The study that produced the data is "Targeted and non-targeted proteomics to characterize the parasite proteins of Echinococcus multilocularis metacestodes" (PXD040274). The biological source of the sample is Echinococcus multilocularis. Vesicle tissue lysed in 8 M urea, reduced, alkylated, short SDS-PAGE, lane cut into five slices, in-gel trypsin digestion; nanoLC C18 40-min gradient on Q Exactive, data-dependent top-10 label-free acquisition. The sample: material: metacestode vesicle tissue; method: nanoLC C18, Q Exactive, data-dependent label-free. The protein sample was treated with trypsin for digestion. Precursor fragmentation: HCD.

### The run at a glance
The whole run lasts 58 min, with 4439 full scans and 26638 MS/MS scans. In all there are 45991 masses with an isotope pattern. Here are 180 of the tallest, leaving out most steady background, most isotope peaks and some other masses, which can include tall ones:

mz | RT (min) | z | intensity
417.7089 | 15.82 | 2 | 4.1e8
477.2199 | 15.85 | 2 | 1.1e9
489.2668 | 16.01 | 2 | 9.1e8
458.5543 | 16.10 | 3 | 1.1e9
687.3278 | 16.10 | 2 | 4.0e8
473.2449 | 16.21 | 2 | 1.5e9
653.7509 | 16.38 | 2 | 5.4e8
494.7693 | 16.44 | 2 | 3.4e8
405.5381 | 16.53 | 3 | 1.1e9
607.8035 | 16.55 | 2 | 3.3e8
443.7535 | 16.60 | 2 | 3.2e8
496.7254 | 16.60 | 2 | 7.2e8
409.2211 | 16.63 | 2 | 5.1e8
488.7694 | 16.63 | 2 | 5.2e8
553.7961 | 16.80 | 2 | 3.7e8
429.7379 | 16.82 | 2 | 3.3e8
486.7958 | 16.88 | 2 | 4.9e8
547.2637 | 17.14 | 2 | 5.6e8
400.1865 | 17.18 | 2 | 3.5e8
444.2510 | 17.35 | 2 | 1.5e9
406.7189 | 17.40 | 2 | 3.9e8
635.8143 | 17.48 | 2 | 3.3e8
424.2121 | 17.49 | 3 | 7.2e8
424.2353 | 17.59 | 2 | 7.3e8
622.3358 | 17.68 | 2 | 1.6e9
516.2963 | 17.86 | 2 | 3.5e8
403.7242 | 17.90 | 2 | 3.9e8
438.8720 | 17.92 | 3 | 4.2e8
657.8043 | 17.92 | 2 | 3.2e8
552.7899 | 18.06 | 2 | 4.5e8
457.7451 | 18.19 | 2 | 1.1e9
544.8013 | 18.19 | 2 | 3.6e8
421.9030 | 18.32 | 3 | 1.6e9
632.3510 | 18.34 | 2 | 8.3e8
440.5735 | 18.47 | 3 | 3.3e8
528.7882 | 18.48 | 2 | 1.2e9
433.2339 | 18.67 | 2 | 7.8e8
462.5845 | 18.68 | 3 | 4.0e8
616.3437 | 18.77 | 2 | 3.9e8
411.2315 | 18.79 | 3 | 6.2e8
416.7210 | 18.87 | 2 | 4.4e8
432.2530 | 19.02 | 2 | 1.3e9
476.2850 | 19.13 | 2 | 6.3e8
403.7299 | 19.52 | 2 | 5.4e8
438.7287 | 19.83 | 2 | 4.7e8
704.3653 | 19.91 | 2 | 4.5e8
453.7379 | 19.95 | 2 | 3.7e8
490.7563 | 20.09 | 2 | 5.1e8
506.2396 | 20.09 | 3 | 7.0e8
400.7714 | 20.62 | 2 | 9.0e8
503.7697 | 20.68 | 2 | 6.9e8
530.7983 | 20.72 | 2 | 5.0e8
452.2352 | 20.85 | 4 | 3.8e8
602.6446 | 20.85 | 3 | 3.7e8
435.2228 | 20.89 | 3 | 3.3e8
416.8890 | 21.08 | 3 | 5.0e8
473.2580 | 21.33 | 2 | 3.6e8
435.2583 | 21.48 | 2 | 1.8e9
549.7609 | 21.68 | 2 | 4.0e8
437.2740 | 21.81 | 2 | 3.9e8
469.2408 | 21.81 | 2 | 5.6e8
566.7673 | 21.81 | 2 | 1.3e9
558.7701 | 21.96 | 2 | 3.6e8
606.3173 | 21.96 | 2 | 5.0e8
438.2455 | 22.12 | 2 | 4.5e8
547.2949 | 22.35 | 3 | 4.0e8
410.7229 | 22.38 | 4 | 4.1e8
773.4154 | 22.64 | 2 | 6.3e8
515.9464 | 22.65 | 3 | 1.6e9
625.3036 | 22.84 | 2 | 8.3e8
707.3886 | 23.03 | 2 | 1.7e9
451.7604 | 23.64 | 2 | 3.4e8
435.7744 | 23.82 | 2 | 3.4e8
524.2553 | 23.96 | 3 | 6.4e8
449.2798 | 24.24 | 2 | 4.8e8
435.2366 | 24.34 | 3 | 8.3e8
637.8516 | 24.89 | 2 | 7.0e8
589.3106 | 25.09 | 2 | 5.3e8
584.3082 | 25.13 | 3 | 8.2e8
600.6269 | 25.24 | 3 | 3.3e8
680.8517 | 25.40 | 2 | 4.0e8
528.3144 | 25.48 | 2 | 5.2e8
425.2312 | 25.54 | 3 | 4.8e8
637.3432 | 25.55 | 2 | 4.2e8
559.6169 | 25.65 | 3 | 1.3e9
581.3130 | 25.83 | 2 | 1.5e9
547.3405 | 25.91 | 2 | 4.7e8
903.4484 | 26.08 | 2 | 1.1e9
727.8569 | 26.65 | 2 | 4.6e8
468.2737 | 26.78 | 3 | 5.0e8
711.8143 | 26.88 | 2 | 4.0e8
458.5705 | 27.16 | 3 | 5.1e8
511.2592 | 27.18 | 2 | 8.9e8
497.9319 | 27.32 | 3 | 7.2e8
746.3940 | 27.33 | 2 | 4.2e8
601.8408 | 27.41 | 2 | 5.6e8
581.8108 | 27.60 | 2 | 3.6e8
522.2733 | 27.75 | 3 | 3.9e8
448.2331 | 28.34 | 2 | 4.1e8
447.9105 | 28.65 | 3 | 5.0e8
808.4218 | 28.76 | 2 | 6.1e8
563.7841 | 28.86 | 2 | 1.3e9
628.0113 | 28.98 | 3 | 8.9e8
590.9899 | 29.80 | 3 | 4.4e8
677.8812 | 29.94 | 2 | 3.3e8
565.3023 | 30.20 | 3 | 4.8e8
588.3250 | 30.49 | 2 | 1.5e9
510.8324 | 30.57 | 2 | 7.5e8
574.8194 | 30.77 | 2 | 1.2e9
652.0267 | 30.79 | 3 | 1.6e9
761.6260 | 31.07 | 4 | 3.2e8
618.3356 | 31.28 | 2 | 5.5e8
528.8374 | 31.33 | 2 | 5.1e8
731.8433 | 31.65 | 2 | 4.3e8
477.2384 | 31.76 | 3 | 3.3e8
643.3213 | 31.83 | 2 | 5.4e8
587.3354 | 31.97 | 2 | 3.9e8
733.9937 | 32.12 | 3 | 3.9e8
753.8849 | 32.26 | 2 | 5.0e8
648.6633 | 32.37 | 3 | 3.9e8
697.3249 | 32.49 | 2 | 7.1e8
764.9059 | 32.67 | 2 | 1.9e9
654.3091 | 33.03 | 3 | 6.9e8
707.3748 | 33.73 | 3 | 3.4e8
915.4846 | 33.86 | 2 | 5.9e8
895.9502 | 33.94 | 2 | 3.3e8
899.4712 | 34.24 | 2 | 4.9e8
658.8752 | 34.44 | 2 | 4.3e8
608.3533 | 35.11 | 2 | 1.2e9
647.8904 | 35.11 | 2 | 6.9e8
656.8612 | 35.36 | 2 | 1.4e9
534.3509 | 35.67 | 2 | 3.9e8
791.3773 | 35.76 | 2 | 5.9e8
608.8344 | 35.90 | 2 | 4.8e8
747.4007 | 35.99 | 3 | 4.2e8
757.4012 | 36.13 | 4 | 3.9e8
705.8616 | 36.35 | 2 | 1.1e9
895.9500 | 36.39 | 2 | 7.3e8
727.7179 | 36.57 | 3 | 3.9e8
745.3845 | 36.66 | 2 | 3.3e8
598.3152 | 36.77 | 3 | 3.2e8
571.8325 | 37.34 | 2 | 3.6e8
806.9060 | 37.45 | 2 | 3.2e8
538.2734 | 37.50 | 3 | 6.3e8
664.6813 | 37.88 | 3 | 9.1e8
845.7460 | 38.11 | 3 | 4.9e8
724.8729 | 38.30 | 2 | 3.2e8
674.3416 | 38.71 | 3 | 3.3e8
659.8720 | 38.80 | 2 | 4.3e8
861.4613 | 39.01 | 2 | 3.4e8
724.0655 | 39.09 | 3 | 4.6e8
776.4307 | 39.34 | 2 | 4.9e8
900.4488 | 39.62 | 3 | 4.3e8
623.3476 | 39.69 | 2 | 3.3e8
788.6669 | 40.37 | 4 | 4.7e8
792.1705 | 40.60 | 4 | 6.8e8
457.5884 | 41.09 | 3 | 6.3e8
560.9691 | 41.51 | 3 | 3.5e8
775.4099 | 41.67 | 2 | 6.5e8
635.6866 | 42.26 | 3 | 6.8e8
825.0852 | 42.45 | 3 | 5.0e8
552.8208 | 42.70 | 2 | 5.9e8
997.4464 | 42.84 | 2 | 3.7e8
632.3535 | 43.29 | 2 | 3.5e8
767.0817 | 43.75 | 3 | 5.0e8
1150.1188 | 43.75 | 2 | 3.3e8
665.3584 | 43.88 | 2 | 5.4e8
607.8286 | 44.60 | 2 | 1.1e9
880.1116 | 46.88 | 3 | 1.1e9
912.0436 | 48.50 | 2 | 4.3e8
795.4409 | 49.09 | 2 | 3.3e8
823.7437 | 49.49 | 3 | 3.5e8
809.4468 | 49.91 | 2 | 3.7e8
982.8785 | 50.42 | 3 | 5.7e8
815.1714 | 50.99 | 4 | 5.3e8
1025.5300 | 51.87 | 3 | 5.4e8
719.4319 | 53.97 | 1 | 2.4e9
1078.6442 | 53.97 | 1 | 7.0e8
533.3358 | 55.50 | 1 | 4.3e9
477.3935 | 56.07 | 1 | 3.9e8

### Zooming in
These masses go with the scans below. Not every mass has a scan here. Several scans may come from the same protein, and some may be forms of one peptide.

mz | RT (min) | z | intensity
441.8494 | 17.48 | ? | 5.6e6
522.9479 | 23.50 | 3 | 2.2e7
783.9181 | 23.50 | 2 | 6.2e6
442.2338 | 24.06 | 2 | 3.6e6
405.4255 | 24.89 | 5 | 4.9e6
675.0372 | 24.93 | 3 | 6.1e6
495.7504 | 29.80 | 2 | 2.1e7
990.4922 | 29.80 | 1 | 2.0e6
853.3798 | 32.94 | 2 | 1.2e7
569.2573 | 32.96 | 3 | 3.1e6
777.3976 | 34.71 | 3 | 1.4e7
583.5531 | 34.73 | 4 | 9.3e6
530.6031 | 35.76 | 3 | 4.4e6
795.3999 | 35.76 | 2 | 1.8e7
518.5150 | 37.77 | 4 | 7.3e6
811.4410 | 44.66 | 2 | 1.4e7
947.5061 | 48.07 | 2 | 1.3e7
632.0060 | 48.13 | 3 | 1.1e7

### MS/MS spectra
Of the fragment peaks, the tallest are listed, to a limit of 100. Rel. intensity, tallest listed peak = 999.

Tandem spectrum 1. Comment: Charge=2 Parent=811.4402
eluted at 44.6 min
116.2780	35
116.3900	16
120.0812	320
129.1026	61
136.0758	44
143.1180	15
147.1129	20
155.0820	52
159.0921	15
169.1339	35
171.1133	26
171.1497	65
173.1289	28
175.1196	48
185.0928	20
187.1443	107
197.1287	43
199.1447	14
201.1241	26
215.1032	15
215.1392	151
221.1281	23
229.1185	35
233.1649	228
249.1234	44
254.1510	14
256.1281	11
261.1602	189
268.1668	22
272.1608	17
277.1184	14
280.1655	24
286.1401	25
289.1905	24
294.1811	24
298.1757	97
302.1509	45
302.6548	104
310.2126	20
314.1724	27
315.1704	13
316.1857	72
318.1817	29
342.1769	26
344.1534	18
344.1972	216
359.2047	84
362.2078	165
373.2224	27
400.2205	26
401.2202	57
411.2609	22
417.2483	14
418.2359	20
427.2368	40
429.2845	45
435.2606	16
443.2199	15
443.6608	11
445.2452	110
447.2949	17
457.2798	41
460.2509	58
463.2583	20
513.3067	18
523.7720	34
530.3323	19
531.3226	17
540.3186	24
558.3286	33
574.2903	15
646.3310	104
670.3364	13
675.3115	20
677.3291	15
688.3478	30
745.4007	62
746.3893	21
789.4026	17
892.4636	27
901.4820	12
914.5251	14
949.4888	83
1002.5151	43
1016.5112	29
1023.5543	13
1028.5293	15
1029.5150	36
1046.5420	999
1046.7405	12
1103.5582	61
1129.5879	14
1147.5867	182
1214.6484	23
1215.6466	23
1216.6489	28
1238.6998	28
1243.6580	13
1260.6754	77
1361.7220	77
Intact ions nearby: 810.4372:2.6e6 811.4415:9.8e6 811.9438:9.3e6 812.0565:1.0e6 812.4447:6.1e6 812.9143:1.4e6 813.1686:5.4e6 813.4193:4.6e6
Putative peptide: FLTLTPGFVWTPSR
Probability correct: 0.99
Marked peaks: 120.0812 -> imm(F), 155.0820 -> int(PG), 159.0921 -> imm(W), 175.1196 -> y1, 185.0928 -> int(PS), 187.1443 -> int(LT-CO), 197.1287 -> int(LT-H2O), 215.1392 -> int(LT), 233.1649 -> a2, 256.1281 -> int(TPG), 261.1602 -> b2, 286.1401 -> int(TPS), 298.1757 -> int(TLT-H2O), 302.1509 -> int(PGF), 316.1857 -> int(TLT), 342.1769 -> y3-NH3, 344.1972 -> b3-H2O, 359.2047 -> y3, 362.2078 -> b3, 401.2202 -> int(PGFV), 443.2199 -> y4-NH3, 457.2798 -> b4-H2O, 460.2509 -> y4, 523.7720 -> y9^2, 558.3286 -> b5-H2O, 646.3310 -> y5, 688.3478 -> int(PGFVWT), 745.4007 -> y6, 892.4636 -> y7, 949.4888 -> y8, 1028.5293 -> y9-H2O, 1029.5150 -> y9-NH3, 1046.5420 -> y9, 1129.5879 -> y10-H2O, 1147.5867 -> y10, 1243.6580 -> y11-NH3, 1260.6754 -> y11, 1361.7220 -> y12

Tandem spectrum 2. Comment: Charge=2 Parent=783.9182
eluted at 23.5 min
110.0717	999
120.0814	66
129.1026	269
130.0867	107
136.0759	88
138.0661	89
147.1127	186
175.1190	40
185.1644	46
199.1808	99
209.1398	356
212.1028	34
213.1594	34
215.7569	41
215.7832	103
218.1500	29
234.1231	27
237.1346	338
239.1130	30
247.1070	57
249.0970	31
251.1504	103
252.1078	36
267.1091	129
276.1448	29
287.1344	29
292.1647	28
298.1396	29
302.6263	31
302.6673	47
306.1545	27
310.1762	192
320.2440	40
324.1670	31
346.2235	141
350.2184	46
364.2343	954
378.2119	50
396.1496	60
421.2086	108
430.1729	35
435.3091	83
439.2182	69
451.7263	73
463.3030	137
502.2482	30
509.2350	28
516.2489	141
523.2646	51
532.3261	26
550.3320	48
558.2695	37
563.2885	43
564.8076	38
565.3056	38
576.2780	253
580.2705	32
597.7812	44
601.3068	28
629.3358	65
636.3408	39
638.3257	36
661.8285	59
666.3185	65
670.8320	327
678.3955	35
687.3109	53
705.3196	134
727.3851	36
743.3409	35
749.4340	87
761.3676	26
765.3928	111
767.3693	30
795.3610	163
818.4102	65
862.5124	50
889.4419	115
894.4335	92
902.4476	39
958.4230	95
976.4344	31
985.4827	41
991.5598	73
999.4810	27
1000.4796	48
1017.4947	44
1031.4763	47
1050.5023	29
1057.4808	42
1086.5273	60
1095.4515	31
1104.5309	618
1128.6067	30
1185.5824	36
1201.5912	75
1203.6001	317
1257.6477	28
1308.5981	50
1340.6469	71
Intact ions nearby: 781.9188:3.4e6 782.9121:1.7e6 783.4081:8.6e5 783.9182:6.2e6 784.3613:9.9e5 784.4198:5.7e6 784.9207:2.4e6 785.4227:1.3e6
Putative peptide: LLHVSQAIEHEYK
Probability correct: 0.99
Marked peaks: 110.0717 -> imm(H), 129.1026 -> y1-H2O, 130.0867 -> y1-NH3, 136.0759 -> imm(Y), 147.1127 -> y1, 199.1808 -> a2, 209.1398 -> int(HV-CO), 237.1346 -> int(HV), 239.1130 -> int(EH-CO), 249.0970 -> int(EH-H2O), 251.1504 -> int(LH), 267.1091 -> int(EH), 287.1344 -> int(SQA), 292.1647 -> y2-H2O, 306.1545 -> int(HVS-H2O), 310.1762 -> y2, 324.1670 -> int(HVS), 346.2235 -> b3-H2O, 350.2184 -> int(LHV), 364.2343 -> b3, 396.1496 -> int(EHE), 421.2086 -> y3-H2O, 430.1729 -> int(HEY), 435.3091 -> a4, 439.2182 -> y3, 463.3030 -> b4, 509.2350 -> int(IEHE), 532.3261 -> b5-H2O, 550.3320 -> b5, 558.2695 -> y4-H2O, 564.8076 -> b10^2, 565.3056 -> b10^2 M+1, 576.2780 -> y4, 629.3358 -> b11^2, 661.8285 -> y11-H2O^2, 670.8320 -> y11^2, 678.3955 -> b6, 687.3109 -> y5-H2O, 705.3196 -> y5, 727.3851 -> y12^2, 749.4340 -> b7, 818.4102 -> y6, 862.5124 -> b8, 889.4419 -> y7, 991.5598 -> b9, 999.4810 -> y8-H2O, 1000.4796 -> y8-NH3, 1017.4947 -> y8, 1086.5273 -> y9-H2O, 1104.5309 -> y9, 1128.6067 -> b10, 1185.5824 -> y10-H2O, 1203.6001 -> y10, 1257.6477 -> b11, 1340.6469 -> y11

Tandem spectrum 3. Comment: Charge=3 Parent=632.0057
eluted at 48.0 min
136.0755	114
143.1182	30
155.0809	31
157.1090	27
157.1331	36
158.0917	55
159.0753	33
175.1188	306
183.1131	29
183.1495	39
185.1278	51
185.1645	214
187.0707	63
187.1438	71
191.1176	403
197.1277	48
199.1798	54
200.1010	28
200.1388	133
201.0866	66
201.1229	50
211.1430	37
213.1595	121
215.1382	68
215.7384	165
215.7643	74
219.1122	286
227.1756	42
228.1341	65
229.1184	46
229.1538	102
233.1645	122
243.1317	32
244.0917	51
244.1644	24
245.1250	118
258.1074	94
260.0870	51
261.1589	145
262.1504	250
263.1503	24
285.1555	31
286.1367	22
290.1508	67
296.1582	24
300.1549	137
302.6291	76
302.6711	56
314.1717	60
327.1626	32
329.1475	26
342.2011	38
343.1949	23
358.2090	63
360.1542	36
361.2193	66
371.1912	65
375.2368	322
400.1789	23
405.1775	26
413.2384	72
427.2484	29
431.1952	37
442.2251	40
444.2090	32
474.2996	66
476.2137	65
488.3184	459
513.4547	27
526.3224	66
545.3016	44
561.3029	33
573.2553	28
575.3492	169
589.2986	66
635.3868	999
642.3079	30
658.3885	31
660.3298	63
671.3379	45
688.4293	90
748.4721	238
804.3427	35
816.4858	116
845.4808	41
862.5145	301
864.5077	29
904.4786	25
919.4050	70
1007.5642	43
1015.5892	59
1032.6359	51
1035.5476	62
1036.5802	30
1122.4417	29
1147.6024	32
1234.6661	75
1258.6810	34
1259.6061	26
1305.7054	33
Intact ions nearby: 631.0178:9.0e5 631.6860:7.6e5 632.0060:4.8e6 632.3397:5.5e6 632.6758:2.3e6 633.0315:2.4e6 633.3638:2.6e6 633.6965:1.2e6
Putative peptide: AFAGELASDGLNIFLISR
Probability correct: 0.99
Marked peaks: 157.1090 -> y1-H2O, 157.1331 -> int(LA-CO), 158.0917 -> y1-NH3, 159.0753 -> int(AS), 175.1188 -> y1, 183.1131 -> int(IS-H2O), 185.1278 -> int(LA), 187.0707 -> int(GE), 191.1176 -> a2, 199.1798 -> int(LI-CO), 200.1388 -> int(LN-CO), 201.1229 -> int(IS), 215.1382 -> int(EL-CO), 219.1122 -> b2, 227.1756 -> int(LI), 228.1341 -> int(LN), 233.1645 -> int(IF-CO), 243.1317 -> int(EL), 245.1250 -> y2-NH3, 258.1074 -> int(AGE), 260.0870 -> int(SDG), 261.1589 -> int(IF), 262.1504 -> y2, 285.1555 -> int(GLN), 286.1367 -> int(DGL), 290.1508 -> b3, 296.1582 -> int(ELA-H2O), 300.1549 -> int(GEL), 314.1717 -> int(ELA), 358.2090 -> y3-NH3, 371.1912 -> int(AGEL), 375.2368 -> y3, 400.1789 -> int(DGLN), 405.1775 -> int(FAGE), 476.2137 -> b5, 488.3184 -> y4, 561.3029 -> a6, 589.2986 -> b6, 635.3868 -> y5, 660.3298 -> b7, 748.4721 -> y6, 845.4808 -> y7-NH3, 862.5145 -> y7, 919.4050 -> b10, 1015.5892 -> y9-NH3, 1234.6661 -> y11, 1305.7054 -> y12

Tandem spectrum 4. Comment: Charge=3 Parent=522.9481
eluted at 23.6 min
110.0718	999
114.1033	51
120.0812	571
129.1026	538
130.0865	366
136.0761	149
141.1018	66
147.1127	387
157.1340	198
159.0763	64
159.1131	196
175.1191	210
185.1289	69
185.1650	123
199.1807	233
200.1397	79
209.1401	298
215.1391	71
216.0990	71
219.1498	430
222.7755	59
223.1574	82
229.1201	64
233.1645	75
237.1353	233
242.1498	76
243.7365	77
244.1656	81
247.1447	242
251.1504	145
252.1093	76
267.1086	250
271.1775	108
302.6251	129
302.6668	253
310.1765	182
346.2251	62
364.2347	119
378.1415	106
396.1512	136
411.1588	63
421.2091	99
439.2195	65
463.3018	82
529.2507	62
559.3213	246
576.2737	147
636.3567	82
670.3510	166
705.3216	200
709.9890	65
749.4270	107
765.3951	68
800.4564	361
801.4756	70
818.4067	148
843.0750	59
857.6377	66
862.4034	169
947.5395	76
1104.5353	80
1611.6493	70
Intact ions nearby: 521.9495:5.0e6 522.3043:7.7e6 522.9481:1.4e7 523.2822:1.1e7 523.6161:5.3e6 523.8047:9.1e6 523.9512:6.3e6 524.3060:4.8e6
Same neutral mass as scan 2, in a different charge state and at about the same time. Recurring here: scan 2's b7, y1, y2, y3, y4, y5, y6 and y9.
Putative peptide: LLHVSQAIEHEYK
Probability correct: 0.99
Marked peaks: 110.0718 -> imm(H), 129.1026 -> y1-H2O, 130.0865 -> y1-NH3, 136.0761 -> imm(Y), 147.1127 -> y1, 199.1807 -> a2, 310.1765 -> y2, 346.2251 -> b3-H2O, 364.2347 -> b3, 378.1415 -> int(EHE-H2O), 396.1512 -> int(EHE), 421.2091 -> y3-H2O, 439.2195 -> y3, 463.3018 -> b4, 576.2737 -> y4, 705.3216 -> y5, 749.4270 -> b7, 818.4067 -> y6, 1104.5353 -> y9

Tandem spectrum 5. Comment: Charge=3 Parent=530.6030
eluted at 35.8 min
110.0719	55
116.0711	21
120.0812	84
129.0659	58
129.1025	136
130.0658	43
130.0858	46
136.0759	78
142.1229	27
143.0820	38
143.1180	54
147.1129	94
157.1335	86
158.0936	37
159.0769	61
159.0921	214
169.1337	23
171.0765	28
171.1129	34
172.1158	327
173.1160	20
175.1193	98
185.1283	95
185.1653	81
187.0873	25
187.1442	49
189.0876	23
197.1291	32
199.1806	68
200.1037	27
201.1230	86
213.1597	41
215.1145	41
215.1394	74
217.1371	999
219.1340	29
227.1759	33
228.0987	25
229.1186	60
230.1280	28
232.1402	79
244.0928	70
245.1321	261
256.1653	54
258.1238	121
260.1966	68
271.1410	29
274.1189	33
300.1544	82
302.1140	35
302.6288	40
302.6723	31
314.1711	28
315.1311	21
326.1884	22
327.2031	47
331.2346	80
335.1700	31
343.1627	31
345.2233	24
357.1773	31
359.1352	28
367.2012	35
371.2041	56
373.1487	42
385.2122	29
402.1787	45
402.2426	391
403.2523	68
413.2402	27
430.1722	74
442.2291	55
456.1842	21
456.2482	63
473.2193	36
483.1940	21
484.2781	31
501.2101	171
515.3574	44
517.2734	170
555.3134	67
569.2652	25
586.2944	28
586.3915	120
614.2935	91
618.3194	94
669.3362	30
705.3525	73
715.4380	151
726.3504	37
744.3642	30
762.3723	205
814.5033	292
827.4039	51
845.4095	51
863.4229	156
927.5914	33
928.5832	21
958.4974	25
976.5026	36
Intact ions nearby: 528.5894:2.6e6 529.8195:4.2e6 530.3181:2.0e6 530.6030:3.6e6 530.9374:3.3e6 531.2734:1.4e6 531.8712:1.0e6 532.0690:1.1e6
Putative peptide: AGDWAIITGSTDGIGR
Probability correct: 0.99
Marked peaks: 129.0659 -> b2, 158.0936 -> y1-NH3, 159.0921 -> imm(W), 173.1160 -> y3^2, 175.1193 -> y1, 215.1145 -> y2-NH3, 232.1402 -> y2, 244.0928 -> b3, 343.1627 -> int(DGIG), 345.2233 -> y3, 359.1352 -> int(GDW), 373.1487 -> int(DWA), 402.1787 -> a4, 402.2426 -> y4, 430.1722 -> b4, 483.1940 -> b5-H2O, 501.2101 -> b5, 517.2734 -> y5, 586.2944 -> a6, 614.2935 -> b6, 618.3194 -> y6, 705.3525 -> y7, 744.3642 -> y8-H2O, 762.3723 -> y8, 845.4095 -> y9-H2O, 863.4229 -> y9, 958.4974 -> y10-H2O, 976.5026 -> y10

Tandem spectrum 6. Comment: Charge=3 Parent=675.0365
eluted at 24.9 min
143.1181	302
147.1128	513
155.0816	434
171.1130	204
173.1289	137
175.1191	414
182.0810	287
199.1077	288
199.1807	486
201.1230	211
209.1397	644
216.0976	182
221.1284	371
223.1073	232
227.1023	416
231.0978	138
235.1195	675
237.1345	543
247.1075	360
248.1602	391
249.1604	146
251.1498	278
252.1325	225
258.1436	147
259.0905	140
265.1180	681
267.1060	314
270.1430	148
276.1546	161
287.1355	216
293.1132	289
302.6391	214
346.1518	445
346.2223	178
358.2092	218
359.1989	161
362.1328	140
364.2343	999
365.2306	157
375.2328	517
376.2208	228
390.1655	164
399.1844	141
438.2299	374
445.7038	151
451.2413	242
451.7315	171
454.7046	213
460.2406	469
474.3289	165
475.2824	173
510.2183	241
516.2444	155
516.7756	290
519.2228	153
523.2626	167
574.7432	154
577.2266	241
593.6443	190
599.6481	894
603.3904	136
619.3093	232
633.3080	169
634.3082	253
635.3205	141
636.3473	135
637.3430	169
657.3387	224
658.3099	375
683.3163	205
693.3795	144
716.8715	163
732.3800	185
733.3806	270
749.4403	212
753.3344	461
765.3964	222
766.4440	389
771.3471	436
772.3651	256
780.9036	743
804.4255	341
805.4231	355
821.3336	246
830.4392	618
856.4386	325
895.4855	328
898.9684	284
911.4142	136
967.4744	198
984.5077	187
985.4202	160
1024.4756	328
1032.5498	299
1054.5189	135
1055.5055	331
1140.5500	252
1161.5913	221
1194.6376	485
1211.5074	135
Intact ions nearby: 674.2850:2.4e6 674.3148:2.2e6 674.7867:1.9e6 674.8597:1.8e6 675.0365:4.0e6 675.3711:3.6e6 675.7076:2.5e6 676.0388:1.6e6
Against scan 4, the neutral mass is about 456.27 Da heavier. The peaks in common include that scan's b3, b7 and y1. Shifted by that mass: scan 4's y2 to 766.4440 (y6 here), y3 to 895.4855 (y7 here), y4 to 1032.5498 (y8 here), y5 to 1161.5913 (y9 here).
Putative peptide: LLHVSQAIEHEYKVQTK
Probability correct: 0.99
Marked peaks: 147.1128 -> y1, 199.1807 -> a2, 248.1602 -> y2, 287.1355 -> int(SQA), 346.2223 -> b3-H2O, 358.2092 -> y3-H2O, 359.1989 -> y3-NH3, 364.2343 -> b3, 376.2208 -> y3, 475.2824 -> y4, 516.7756 -> y8^2, 599.6481 -> y15^3, 603.3904 -> y5, 637.3430 -> y16^3, 749.4403 -> b7, 766.4440 -> y6, 780.9036 -> y13^2, 830.4392 -> y14^2, 895.4855 -> y7, 898.9684 -> y15^2, 1032.5498 -> y8, 1161.5913 -> y9

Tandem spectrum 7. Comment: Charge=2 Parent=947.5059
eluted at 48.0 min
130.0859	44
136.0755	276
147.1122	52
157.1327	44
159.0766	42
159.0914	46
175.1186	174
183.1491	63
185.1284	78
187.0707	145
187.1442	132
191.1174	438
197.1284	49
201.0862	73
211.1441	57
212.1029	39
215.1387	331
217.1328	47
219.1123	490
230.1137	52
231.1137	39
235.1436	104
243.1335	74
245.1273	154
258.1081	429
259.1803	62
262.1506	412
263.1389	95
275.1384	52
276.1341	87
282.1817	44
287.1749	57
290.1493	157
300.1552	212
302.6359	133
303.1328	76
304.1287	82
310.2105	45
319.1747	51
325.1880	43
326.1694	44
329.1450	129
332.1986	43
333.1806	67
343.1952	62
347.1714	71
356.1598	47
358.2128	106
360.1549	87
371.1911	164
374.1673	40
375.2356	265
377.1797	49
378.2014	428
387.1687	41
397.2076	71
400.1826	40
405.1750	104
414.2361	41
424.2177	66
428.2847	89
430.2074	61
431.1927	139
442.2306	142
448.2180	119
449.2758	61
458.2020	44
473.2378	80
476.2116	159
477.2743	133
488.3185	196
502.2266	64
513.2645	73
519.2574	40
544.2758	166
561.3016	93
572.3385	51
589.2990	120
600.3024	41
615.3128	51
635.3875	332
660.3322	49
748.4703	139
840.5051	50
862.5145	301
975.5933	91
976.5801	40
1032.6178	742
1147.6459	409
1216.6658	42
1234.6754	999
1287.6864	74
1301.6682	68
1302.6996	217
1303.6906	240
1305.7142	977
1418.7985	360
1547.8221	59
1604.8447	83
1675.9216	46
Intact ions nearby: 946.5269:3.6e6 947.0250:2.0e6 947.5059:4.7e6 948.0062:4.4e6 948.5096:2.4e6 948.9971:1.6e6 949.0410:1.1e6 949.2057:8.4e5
The same neutral mass as scan 3, at another charge and at about the same time. Recurring here: that scan's y2, y3, y4, y5, y6, y7, y11 and y12.
Putative peptide: AFAGELASDGLNIFLISR
Probability correct: 0.99
Marked peaks: 157.1327 -> int(LA-CO), 159.0766 -> int(AS), 175.1186 -> y1, 185.1284 -> int(LA), 187.0707 -> int(GE), 191.1174 -> a2, 215.1387 -> int(EL-CO), 219.1123 -> b2, 243.1335 -> int(EL), 245.1273 -> y2-NH3, 258.1081 -> int(AGE), 262.1506 -> y2, 276.1341 -> int(FAG), 290.1493 -> b3, 300.1552 -> int(GEL), 319.1747 -> a4, 347.1714 -> b4, 371.1911 -> int(AGEL), 375.2356 -> y3, 400.1826 -> int(DGLN), 405.1750 -> int(FAGE), 448.2180 -> a5, 458.2020 -> b5-H2O, 476.2116 -> b5, 488.3185 -> y4, 561.3016 -> a6, 589.2990 -> b6, 635.3875 -> y5, 660.3322 -> b7, 748.4703 -> y6, 862.5145 -> y7, 975.5933 -> y8, 1032.6178 -> y9, 1147.6459 -> y10, 1216.6658 -> y11-H2O, 1234.6754 -> y11, 1305.7142 -> y12, 1418.7985 -> y13

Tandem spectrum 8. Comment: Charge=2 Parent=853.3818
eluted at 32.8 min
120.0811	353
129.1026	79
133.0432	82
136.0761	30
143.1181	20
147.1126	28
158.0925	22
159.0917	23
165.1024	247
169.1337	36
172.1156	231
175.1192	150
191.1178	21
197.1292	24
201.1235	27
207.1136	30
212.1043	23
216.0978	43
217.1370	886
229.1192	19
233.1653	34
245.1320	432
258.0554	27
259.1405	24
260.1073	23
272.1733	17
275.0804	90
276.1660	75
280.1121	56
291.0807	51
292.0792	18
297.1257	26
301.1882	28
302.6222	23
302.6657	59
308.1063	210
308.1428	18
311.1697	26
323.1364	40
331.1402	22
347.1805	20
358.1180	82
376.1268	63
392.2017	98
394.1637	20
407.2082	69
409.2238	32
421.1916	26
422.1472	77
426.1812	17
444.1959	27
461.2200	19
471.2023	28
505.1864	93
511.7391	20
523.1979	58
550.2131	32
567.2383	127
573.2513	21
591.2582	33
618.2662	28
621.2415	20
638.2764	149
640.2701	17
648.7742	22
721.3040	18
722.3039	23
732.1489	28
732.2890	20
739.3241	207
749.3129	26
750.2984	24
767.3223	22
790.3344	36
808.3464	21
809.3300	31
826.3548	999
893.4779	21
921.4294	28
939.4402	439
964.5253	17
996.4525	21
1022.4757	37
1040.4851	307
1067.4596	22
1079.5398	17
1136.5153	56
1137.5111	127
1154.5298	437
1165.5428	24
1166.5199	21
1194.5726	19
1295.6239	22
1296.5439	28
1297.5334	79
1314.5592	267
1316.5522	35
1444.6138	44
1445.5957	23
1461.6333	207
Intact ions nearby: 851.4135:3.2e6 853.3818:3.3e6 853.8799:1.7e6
Putative peptide: MIFC[Carbamidomethyl]NTISTAC[Carbamidomethyl]MTR
Probability correct: 0.99
Marked peaks: 120.0811 -> imm(F), 133.0432 -> imm(C(cam)), 158.0925 -> y1-NH3, 175.1192 -> y1, 201.1235 -> int(IS), 216.0978 -> int(NT), 217.1370 -> a2, 245.1320 -> b2, 259.1405 -> y2-NH3, 275.0804 -> int(C[Carbamidomethyl]N), 276.1660 -> y2, 280.1121 -> int(FC[Carbamidomethyl]-CO), 292.0792 -> int(C[Carbamidomethyl]M), 308.1063 -> int(FC[Carbamidomethyl]), 358.1180 -> int(C[Carbamidomethyl]NT-H2O), 376.1268 -> int(C[Carbamidomethyl]NT), 392.2017 -> b3, 407.2082 -> y3, 421.1916 -> int(IFC[Carbamidomethyl]), 422.1472 -> int(FC[Carbamidomethyl]N), 461.2200 -> y8-H2O^2, 511.7391 -> y9-H2O^2, 523.1979 -> int(FC[Carbamidomethyl]NT), 550.2131 -> y4-NH3, 567.2383 -> y4, 638.2764 -> y5, 648.7742 -> y11-H2O^2, 722.3039 -> y6-NH3, 739.3241 -> y6, 749.3129 -> b6-H2O, 750.2984 -> b6-NH3, 767.3223 -> b6, 808.3464 -> y7-H2O, 809.3300 -> y7-NH3, 826.3548 -> y7, 921.4294 -> y8-H2O, 939.4402 -> y8, 1022.4757 -> y9-H2O, 1040.4851 -> y9, 1136.5153 -> y10-H2O, 1137.5111 -> y10-NH3, 1154.5298 -> y10, 1296.5439 -> y11-H2O, 1297.5334 -> y11-NH3, 1314.5592 -> y11, 1444.6138 -> y12-NH3, 1461.6333 -> y12

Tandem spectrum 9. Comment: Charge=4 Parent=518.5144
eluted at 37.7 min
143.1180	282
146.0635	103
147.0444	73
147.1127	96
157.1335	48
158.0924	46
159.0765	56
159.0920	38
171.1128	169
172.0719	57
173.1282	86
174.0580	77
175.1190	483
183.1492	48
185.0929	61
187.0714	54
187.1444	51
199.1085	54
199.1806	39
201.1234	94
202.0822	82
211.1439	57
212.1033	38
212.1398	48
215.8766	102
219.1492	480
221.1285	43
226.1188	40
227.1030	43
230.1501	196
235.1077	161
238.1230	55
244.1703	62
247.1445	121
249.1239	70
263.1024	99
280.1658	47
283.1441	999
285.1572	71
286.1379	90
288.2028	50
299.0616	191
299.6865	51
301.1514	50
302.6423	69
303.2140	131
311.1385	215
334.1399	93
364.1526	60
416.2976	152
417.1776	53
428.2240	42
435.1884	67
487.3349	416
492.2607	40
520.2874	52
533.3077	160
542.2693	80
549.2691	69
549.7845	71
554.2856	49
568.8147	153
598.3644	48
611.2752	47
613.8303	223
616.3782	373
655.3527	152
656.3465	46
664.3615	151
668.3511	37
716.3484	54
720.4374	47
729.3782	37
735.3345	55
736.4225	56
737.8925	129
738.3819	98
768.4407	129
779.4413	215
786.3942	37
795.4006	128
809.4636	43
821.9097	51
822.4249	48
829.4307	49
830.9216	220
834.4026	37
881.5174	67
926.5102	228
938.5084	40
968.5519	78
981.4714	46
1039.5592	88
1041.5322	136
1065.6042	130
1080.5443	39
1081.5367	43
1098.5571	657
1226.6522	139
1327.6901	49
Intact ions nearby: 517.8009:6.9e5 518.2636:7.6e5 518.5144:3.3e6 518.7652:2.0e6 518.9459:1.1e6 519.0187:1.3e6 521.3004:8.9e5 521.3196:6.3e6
Putative peptide: YFVADFTKGDFYEALKR with an M+1 precursor
Probability correct: 0.99
Marked peaks: 143.1180 -> int(VA-CO), 158.0924 -> y1-NH3, 159.0765 -> int(AD-CO), 171.1128 -> int(VA), 175.1190 -> y1, 187.0714 -> int(AD), 212.1398 -> int(TK-H2O), 219.1492 -> int(FV-CO), 221.1285 -> int(FT-CO), 230.1501 -> int(TK), 235.1077 -> int(DF-CO), 244.1703 -> y4^2, 247.1445 -> int(FV), 249.1239 -> int(FT), 263.1024 -> int(DF), 283.1441 -> a2, 286.1379 -> int(VAD), 299.6865 -> y5-H2O^2, 301.1514 -> int(KGD), 303.2140 -> y2, 311.1385 -> b2, 334.1399 -> int(ADF), 364.1526 -> int(DFT), 416.2976 -> y3, 435.1884 -> int(ADFT), 487.3349 -> y4, 492.2607 -> y12^3, 549.7845 -> y9^2, 554.2856 -> y14^3, 598.3644 -> y5-H2O, 613.8303 -> y10^2, 616.3782 -> y5, 655.3527 -> y11-H2O^2, 729.3782 -> y12-NH3^2, 737.8925 -> y12^2, 779.4413 -> y6, 786.3942 -> y13-H2O^2, 795.4006 -> y13^2, 821.9097 -> y14-H2O^2, 830.9216 -> y14^2, 926.5102 -> y7, 1041.5322 -> y8, 1080.5443 -> y9-H2O, 1081.5367 -> y9-NH3, 1098.5571 -> y9, 1226.6522 -> y10, 1327.6901 -> y11

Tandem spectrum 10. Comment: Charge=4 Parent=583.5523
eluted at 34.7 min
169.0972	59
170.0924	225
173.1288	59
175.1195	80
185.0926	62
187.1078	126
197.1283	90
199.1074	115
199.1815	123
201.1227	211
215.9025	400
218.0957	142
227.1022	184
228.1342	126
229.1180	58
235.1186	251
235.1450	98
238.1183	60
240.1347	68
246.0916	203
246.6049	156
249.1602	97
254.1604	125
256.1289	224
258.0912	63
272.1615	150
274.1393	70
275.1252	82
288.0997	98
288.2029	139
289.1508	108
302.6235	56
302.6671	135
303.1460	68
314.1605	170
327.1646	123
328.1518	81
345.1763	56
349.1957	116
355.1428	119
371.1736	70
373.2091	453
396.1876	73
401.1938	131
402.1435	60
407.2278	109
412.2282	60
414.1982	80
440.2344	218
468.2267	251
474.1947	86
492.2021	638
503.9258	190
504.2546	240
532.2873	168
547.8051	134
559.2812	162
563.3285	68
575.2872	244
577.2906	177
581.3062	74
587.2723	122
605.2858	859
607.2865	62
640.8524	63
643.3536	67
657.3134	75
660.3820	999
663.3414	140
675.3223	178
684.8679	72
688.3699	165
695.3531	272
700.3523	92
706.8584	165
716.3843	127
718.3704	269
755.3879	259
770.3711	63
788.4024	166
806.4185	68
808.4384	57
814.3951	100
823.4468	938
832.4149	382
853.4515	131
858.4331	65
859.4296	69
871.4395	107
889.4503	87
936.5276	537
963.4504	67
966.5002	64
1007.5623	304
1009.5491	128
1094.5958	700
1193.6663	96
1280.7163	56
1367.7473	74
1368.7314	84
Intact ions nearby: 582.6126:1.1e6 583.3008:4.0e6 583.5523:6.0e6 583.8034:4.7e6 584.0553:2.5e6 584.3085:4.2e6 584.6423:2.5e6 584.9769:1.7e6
Putative peptide: HPPC[Carbamidomethyl]IINMSSVSAIYPRPYK with an M+1 precursor
Probability correct: 0.99
Marked peaks: 169.0972 -> int(SV-H2O), 187.1078 -> int(SV), 218.0957 -> int(NM-CO), 228.1342 -> int(IN), 235.1186 -> b2, 246.0916 -> int(NM), 246.6049 -> b4^2, 254.1604 -> int(PR), 256.1289 -> int(SSV-H2O), 258.0912 -> int(PC[Carbamidomethyl]), 272.1615 -> int(SAI), 274.1393 -> int(SSV), 303.1460 -> b5^2, 314.1605 -> b3-H2O, 345.1763 -> int(SVSA), 355.1428 -> int(PPC[Carbamidomethyl]), 371.1736 -> int(PC[Carbamidomethyl]I), 407.2278 -> y3, 412.2282 -> y6^2, 468.2267 -> int(PPC[Carbamidomethyl]I), 474.1947 -> b4-H2O, 492.2021 -> b4, 547.8051 -> y9^2, 563.3285 -> y4, 577.2906 -> a5, 587.2723 -> b5-H2O, 605.2858 -> b5, 640.8524 -> y11^2, 643.3536 -> y5-NH3, 660.3820 -> y5, 695.3531 -> int(PPC[Carbamidomethyl]IIN), 700.3523 -> b6-H2O, 718.3704 -> b6, 806.4185 -> y6-NH3, 814.3951 -> b7-H2O, 823.4468 -> y6, 832.4149 -> b7, 936.5276 -> y7, 963.4504 -> b8, 1007.5623 -> y8, 1094.5958 -> y9, 1193.6663 -> y10

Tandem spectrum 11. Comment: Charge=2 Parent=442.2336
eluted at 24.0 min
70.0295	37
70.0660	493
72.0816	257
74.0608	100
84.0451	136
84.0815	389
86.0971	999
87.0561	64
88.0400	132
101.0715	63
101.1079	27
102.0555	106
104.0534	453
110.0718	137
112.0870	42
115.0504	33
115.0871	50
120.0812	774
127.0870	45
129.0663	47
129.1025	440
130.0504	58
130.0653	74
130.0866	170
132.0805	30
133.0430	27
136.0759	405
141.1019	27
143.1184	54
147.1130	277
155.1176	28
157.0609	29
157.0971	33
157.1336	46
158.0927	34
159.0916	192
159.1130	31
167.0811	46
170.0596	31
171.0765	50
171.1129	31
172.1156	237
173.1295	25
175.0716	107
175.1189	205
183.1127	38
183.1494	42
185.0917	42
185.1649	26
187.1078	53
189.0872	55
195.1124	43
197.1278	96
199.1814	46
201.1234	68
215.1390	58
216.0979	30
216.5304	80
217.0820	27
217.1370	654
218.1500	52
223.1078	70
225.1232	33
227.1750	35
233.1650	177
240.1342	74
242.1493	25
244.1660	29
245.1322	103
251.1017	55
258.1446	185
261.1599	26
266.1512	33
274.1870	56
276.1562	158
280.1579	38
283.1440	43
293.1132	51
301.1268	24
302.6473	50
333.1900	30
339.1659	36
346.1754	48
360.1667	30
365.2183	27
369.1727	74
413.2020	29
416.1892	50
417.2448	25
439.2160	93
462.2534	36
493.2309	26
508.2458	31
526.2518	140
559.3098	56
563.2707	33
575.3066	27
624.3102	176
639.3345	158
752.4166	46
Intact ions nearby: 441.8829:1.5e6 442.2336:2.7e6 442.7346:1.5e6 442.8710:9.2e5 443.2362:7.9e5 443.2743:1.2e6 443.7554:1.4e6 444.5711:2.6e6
Putative peptide: MLLSYEK
Probability correct: 0.99
Marked peaks: 84.0451 -> imm(E-H2O), 84.0815 -> imm(K-NH3), 86.0971 -> imm(L/I), 101.1079 -> imm(K), 102.0555 -> imm(E), 104.0534 -> imm(M), 129.1025 -> y1-H2O, 130.0866 -> y1-NH3, 136.0759 -> imm(Y), 147.1130 -> y1, 217.1370 -> a2, 245.1322 -> b2, 258.1446 -> y2-H2O, 276.1562 -> y2, 439.2160 -> y3, 493.2309 -> int(LSYE), 508.2458 -> y4-H2O, 526.2518 -> y4, 639.3345 -> y5, 752.4166 -> y6

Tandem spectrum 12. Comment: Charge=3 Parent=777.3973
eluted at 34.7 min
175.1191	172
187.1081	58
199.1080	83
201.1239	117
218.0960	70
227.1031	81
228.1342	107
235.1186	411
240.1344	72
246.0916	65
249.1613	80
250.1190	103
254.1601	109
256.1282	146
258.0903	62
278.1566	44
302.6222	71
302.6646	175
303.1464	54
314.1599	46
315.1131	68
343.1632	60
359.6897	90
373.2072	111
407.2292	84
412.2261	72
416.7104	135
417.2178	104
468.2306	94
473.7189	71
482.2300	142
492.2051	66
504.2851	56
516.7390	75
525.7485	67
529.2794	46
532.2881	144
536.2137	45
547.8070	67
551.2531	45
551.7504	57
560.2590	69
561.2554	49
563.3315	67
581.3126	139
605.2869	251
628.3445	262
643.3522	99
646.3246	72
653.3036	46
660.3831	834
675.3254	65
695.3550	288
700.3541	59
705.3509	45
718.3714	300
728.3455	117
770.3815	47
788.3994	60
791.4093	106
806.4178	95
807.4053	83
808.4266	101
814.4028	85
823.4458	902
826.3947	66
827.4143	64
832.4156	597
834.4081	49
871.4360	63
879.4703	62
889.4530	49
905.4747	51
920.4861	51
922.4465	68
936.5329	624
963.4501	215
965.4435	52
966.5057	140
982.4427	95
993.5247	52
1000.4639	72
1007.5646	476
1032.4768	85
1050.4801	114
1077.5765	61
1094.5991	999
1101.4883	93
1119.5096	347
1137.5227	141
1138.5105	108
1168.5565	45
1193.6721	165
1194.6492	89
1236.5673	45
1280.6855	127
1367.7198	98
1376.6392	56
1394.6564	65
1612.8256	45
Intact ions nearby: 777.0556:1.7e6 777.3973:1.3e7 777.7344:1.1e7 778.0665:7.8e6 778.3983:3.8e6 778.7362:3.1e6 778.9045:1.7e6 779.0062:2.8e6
Putative peptide: HPPC[Carbamidomethyl]IINMSSVSAIYPRPYK
Probability correct: 0.99
Marked peaks: 187.1081 -> int(SV), 218.0960 -> int(NM-CO), 228.1342 -> int(IN), 235.1186 -> b2, 246.0916 -> int(NM), 254.1601 -> int(PR), 258.0903 -> int(PC[Carbamidomethyl]), 303.1464 -> b5^2, 314.1599 -> b3-H2O, 359.6897 -> b6^2, 407.2292 -> y3, 412.2261 -> y6^2, 416.7104 -> b7^2, 468.2306 -> int(PPC[Carbamidomethyl]I), 473.7189 -> b8-NH3^2, 482.2300 -> b8^2, 492.2051 -> b4, 504.2851 -> y8^2, 516.7390 -> b9-H2O^2, 525.7485 -> b9^2, 547.8070 -> y9^2, 560.2590 -> b10-H2O^2, 563.3315 -> y4, 581.3126 -> int(PPC[Carbamidomethyl]II), 605.2869 -> b5, 643.3522 -> y5-NH3, 653.3036 -> b12-H2O^2, 660.3831 -> y5, 695.3550 -> int(PPC[Carbamidomethyl]IIN), 700.3541 -> b6-H2O, 718.3714 -> b6, 806.4178 -> y6-NH3, 814.4028 -> b7-H2O, 823.4458 -> y6, 832.4156 -> b7, 936.5329 -> y7, 963.4501 -> b8, 1007.5646 -> y8, 1032.4768 -> b9-H2O, 1050.4801 -> b9, 1077.5765 -> y9-NH3, 1094.5991 -> y9, 1119.5096 -> b10-H2O, 1137.5227 -> b10, 1193.6721 -> y10, 1280.6855 -> y11, 1367.7198 -> y12, 1376.6392 -> b13-H2O, 1394.6564 -> b13, 1612.8256 -> y14
Likely interfering peptide: KDLYANTVLSGGSTMYPGIADR, 3+, precursor 777.06. Ions: 175.1191 -> y1, 628.3445 -> y6, 791.4093 -> y7, 905.4747 -> b8, 922.4465 -> y8

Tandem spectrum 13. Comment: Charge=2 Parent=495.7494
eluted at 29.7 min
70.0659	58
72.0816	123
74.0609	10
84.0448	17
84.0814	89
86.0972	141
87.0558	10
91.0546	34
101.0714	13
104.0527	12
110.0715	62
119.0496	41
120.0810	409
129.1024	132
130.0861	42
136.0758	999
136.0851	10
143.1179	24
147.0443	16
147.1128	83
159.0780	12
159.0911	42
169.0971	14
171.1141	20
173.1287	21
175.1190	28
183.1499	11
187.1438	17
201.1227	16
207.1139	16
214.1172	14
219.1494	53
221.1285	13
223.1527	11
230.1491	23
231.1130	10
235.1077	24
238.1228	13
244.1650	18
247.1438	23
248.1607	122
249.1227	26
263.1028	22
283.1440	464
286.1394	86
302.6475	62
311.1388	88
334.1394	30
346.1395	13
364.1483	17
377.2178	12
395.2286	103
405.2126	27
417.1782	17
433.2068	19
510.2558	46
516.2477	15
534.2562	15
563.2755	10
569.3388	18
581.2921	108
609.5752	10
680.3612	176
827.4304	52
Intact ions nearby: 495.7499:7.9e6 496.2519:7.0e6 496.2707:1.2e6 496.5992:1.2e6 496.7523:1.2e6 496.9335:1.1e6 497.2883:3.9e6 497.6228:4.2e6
Putative peptide: YFVADFTK
Probability correct: 0.99
Marked peaks: 72.0816 -> imm(V), 74.0609 -> imm(T), 84.0814 -> imm(K-NH3), 120.0810 -> imm(F), 129.1024 -> y1-H2O, 130.0861 -> y1-NH3, 136.0758 -> imm(Y), 143.1179 -> int(VA-CO), 147.1128 -> y1, 171.1141 -> int(VA), 219.1494 -> int(FV-CO), 221.1285 -> int(FT-CO), 230.1491 -> y2-H2O, 231.1130 -> int(FT-H2O), 235.1077 -> int(DF-CO), 247.1438 -> int(FV), 248.1607 -> y2, 249.1227 -> int(FT), 263.1028 -> int(DF), 283.1440 -> a2, 286.1394 -> int(VAD), 311.1388 -> b2, 334.1394 -> int(ADF), 346.1395 -> int(DFT-H2O), 364.1483 -> int(DFT), 377.2178 -> y3-H2O, 395.2286 -> y3, 405.2126 -> y7-H2O^2, 433.2068 -> int(FVAD), 510.2558 -> y4, 581.2921 -> y5, 680.3612 -> y6, 827.4304 -> y7

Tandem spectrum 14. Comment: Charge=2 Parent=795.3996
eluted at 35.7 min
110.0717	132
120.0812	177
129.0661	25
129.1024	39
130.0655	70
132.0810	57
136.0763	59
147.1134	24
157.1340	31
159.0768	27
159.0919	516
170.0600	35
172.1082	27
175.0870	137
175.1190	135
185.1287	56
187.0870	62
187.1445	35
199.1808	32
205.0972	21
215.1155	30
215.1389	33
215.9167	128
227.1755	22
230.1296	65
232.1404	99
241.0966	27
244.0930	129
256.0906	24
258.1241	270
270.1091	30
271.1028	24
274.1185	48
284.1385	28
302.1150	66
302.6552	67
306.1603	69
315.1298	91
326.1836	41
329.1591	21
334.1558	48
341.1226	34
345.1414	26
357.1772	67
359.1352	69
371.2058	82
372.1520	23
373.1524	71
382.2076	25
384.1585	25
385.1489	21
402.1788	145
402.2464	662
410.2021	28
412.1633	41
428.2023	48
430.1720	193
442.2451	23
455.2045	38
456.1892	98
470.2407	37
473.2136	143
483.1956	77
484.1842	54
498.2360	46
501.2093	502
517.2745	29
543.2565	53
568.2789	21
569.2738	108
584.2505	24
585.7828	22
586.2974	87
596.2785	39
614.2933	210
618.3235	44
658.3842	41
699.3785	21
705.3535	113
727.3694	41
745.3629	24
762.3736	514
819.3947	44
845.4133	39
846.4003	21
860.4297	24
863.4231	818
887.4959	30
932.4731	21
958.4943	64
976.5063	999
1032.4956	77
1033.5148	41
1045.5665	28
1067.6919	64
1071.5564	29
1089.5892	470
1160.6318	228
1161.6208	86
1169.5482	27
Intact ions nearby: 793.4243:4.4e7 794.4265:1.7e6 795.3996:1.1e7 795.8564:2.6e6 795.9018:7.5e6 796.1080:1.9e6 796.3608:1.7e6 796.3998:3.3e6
The same neutral mass as scan 5, in a different charge state and at about the same time. Recurring here: scan 5's y2, y4, y5, y6, y7, y8, y9 and y10.
Putative peptide: AGDWAIITGSTDGIGR
Probability correct: 0.99
Marked peaks: 129.0661 -> b2, 157.1340 -> int(AI-CO), 159.0768 -> int(TG), 159.0919 -> imm(W), 175.1190 -> y1, 185.1287 -> int(AI), 187.1445 -> int(IT-CO), 199.1808 -> int(II-CO), 215.1155 -> y2-NH3, 215.1389 -> int(IT), 227.1755 -> int(II), 230.1296 -> int(WA-CO), 232.1404 -> y2, 244.0930 -> b3, 258.1241 -> int(WA), 274.1185 -> int(DW-CO), 302.1150 -> int(DW), 359.1352 -> int(GDW), 371.2058 -> int(WAI), 373.1524 -> int(DWA), 402.1788 -> a4, 402.2464 -> y4, 412.1633 -> b4-H2O, 430.1720 -> b4, 473.2136 -> a5, 483.1956 -> b5-H2O, 501.2093 -> b5, 517.2745 -> y5, 586.2974 -> a6, 596.2785 -> b6-H2O, 614.2933 -> b6, 618.3235 -> y6, 705.3535 -> y7, 762.3736 -> y8, 845.4133 -> y9-H2O, 846.4003 -> y9-NH3, 863.4231 -> y9, 958.4943 -> y10-H2O, 976.5063 -> y10, 1089.5892 -> y11, 1160.6318 -> y12

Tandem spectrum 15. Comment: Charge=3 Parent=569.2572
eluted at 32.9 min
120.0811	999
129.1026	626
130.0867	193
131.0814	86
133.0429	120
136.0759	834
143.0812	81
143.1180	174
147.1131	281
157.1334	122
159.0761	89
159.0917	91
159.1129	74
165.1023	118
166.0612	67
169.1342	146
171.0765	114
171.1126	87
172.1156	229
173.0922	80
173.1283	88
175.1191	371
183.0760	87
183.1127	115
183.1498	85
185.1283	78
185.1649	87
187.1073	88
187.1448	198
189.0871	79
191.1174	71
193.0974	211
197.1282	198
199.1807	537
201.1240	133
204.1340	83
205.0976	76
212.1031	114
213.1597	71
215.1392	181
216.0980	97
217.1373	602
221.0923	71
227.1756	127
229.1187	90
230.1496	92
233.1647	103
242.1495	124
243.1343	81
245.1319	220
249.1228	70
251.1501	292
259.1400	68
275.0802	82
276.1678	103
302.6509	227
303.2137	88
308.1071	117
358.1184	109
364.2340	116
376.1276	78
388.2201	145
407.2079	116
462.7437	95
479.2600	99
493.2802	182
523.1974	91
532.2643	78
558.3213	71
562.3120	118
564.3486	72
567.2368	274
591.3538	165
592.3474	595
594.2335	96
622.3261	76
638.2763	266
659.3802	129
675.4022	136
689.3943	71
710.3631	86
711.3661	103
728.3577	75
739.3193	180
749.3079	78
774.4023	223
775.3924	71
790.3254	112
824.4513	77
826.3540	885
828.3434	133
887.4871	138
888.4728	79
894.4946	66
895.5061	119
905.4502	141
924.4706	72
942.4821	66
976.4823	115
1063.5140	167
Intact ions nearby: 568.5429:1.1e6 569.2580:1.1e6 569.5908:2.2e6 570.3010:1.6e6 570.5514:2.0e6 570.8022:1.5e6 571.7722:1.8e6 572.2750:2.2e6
Same neutral mass as scan 8, at another charge and at about the same time. The peaks in common include scan 8's b2, y1, y2, y3, y4, y5, y6 and y7.
Putative peptide: MIFC[Carbamidomethyl]NTISTAC[Carbamidomethyl]MTR
Probability correct: 0.99
Marked peaks: 120.0811 -> imm(F), 133.0429 -> imm(C(cam)), 175.1191 -> y1, 217.1373 -> a2, 245.1319 -> b2, 259.1400 -> y2-NH3, 276.1678 -> y2, 358.1184 -> int(C[Carbamidomethyl]NT-H2O), 376.1276 -> int(C[Carbamidomethyl]NT), 407.2079 -> y3, 523.1974 -> int(FC[Carbamidomethyl]NT), 567.2368 -> y4, 638.2763 -> y5, 739.3193 -> y6, 749.3079 -> b6-H2O, 826.3540 -> y7

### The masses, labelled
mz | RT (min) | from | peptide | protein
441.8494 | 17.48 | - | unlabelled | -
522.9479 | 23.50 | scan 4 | LLHVSQAIEHEYK | Steroid dehydrogenase (A0A068Y2P2)
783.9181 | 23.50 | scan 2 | LLHVSQAIEHEYK | Steroid dehydrogenase (A0A068Y2P2)
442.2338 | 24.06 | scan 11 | MLLSYEK | Steroid dehydrogenase (A0A068Y2P2)
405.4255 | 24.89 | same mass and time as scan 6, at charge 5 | LLHVSQAIEHEYKVQTK | Steroid dehydrogenase (A0A068Y2P2)
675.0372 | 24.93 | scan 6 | LLHVSQAIEHEYKVQTK | Steroid dehydrogenase (A0A068Y2P2)
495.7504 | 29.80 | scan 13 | YFVADFTK | Steroid dehydrogenase (A0A068Y2P2)
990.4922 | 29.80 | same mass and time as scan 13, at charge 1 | YFVADFTK | Steroid dehydrogenase (A0A068Y2P2)
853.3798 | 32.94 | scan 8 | MIFC[Carbamidomethyl]NTISTAC[Carbamidomethyl]MTR | Steroid dehydrogenase (A0A068Y2P2)
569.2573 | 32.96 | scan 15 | MIFC[Carbamidomethyl]NTISTAC[Carbamidomethyl]MTR | Steroid dehydrogenase (A0A068Y2P2)
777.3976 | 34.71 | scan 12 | HPPC[Carbamidomethyl]IINMSSVSAIYPRPYK | Steroid dehydrogenase (A0A068Y2P2)
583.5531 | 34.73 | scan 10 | HPPC[Carbamidomethyl]IINMSSVSAIYPRPYK with an M+1 precursor | Steroid dehydrogenase (A0A068Y2P2)
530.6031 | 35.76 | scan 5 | AGDWAIITGSTDGIGR | Steroid dehydrogenase (A0A068Y2P2)
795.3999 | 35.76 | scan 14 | AGDWAIITGSTDGIGR | Steroid dehydrogenase (A0A068Y2P2)
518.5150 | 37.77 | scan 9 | YFVADFTKGDFYEALKR with an M+1 precursor | Steroid dehydrogenase (A0A068Y2P2)
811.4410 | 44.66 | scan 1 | FLTLTPGFVWTPSR | Steroid dehydrogenase (A0A068Y2P2)
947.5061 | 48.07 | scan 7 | AFAGELASDGLNIFLISR | Steroid dehydrogenase (A0A068Y2P2)
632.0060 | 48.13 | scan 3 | AFAGELASDGLNIFLISR | Steroid dehydrogenase (A0A068Y2P2)

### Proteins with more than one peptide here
- Scans 1, 2, 3, 4, 5, 6, 7, 8, 9, 10, 11, 12, 13, 14 and 15: 10 peptides of Steroid dehydrogenase (A0A068Y2P2). These scans cover residues 44-77, 82-115, 154-167, 173-179, 183-202 and 233-246 of its 318 residues.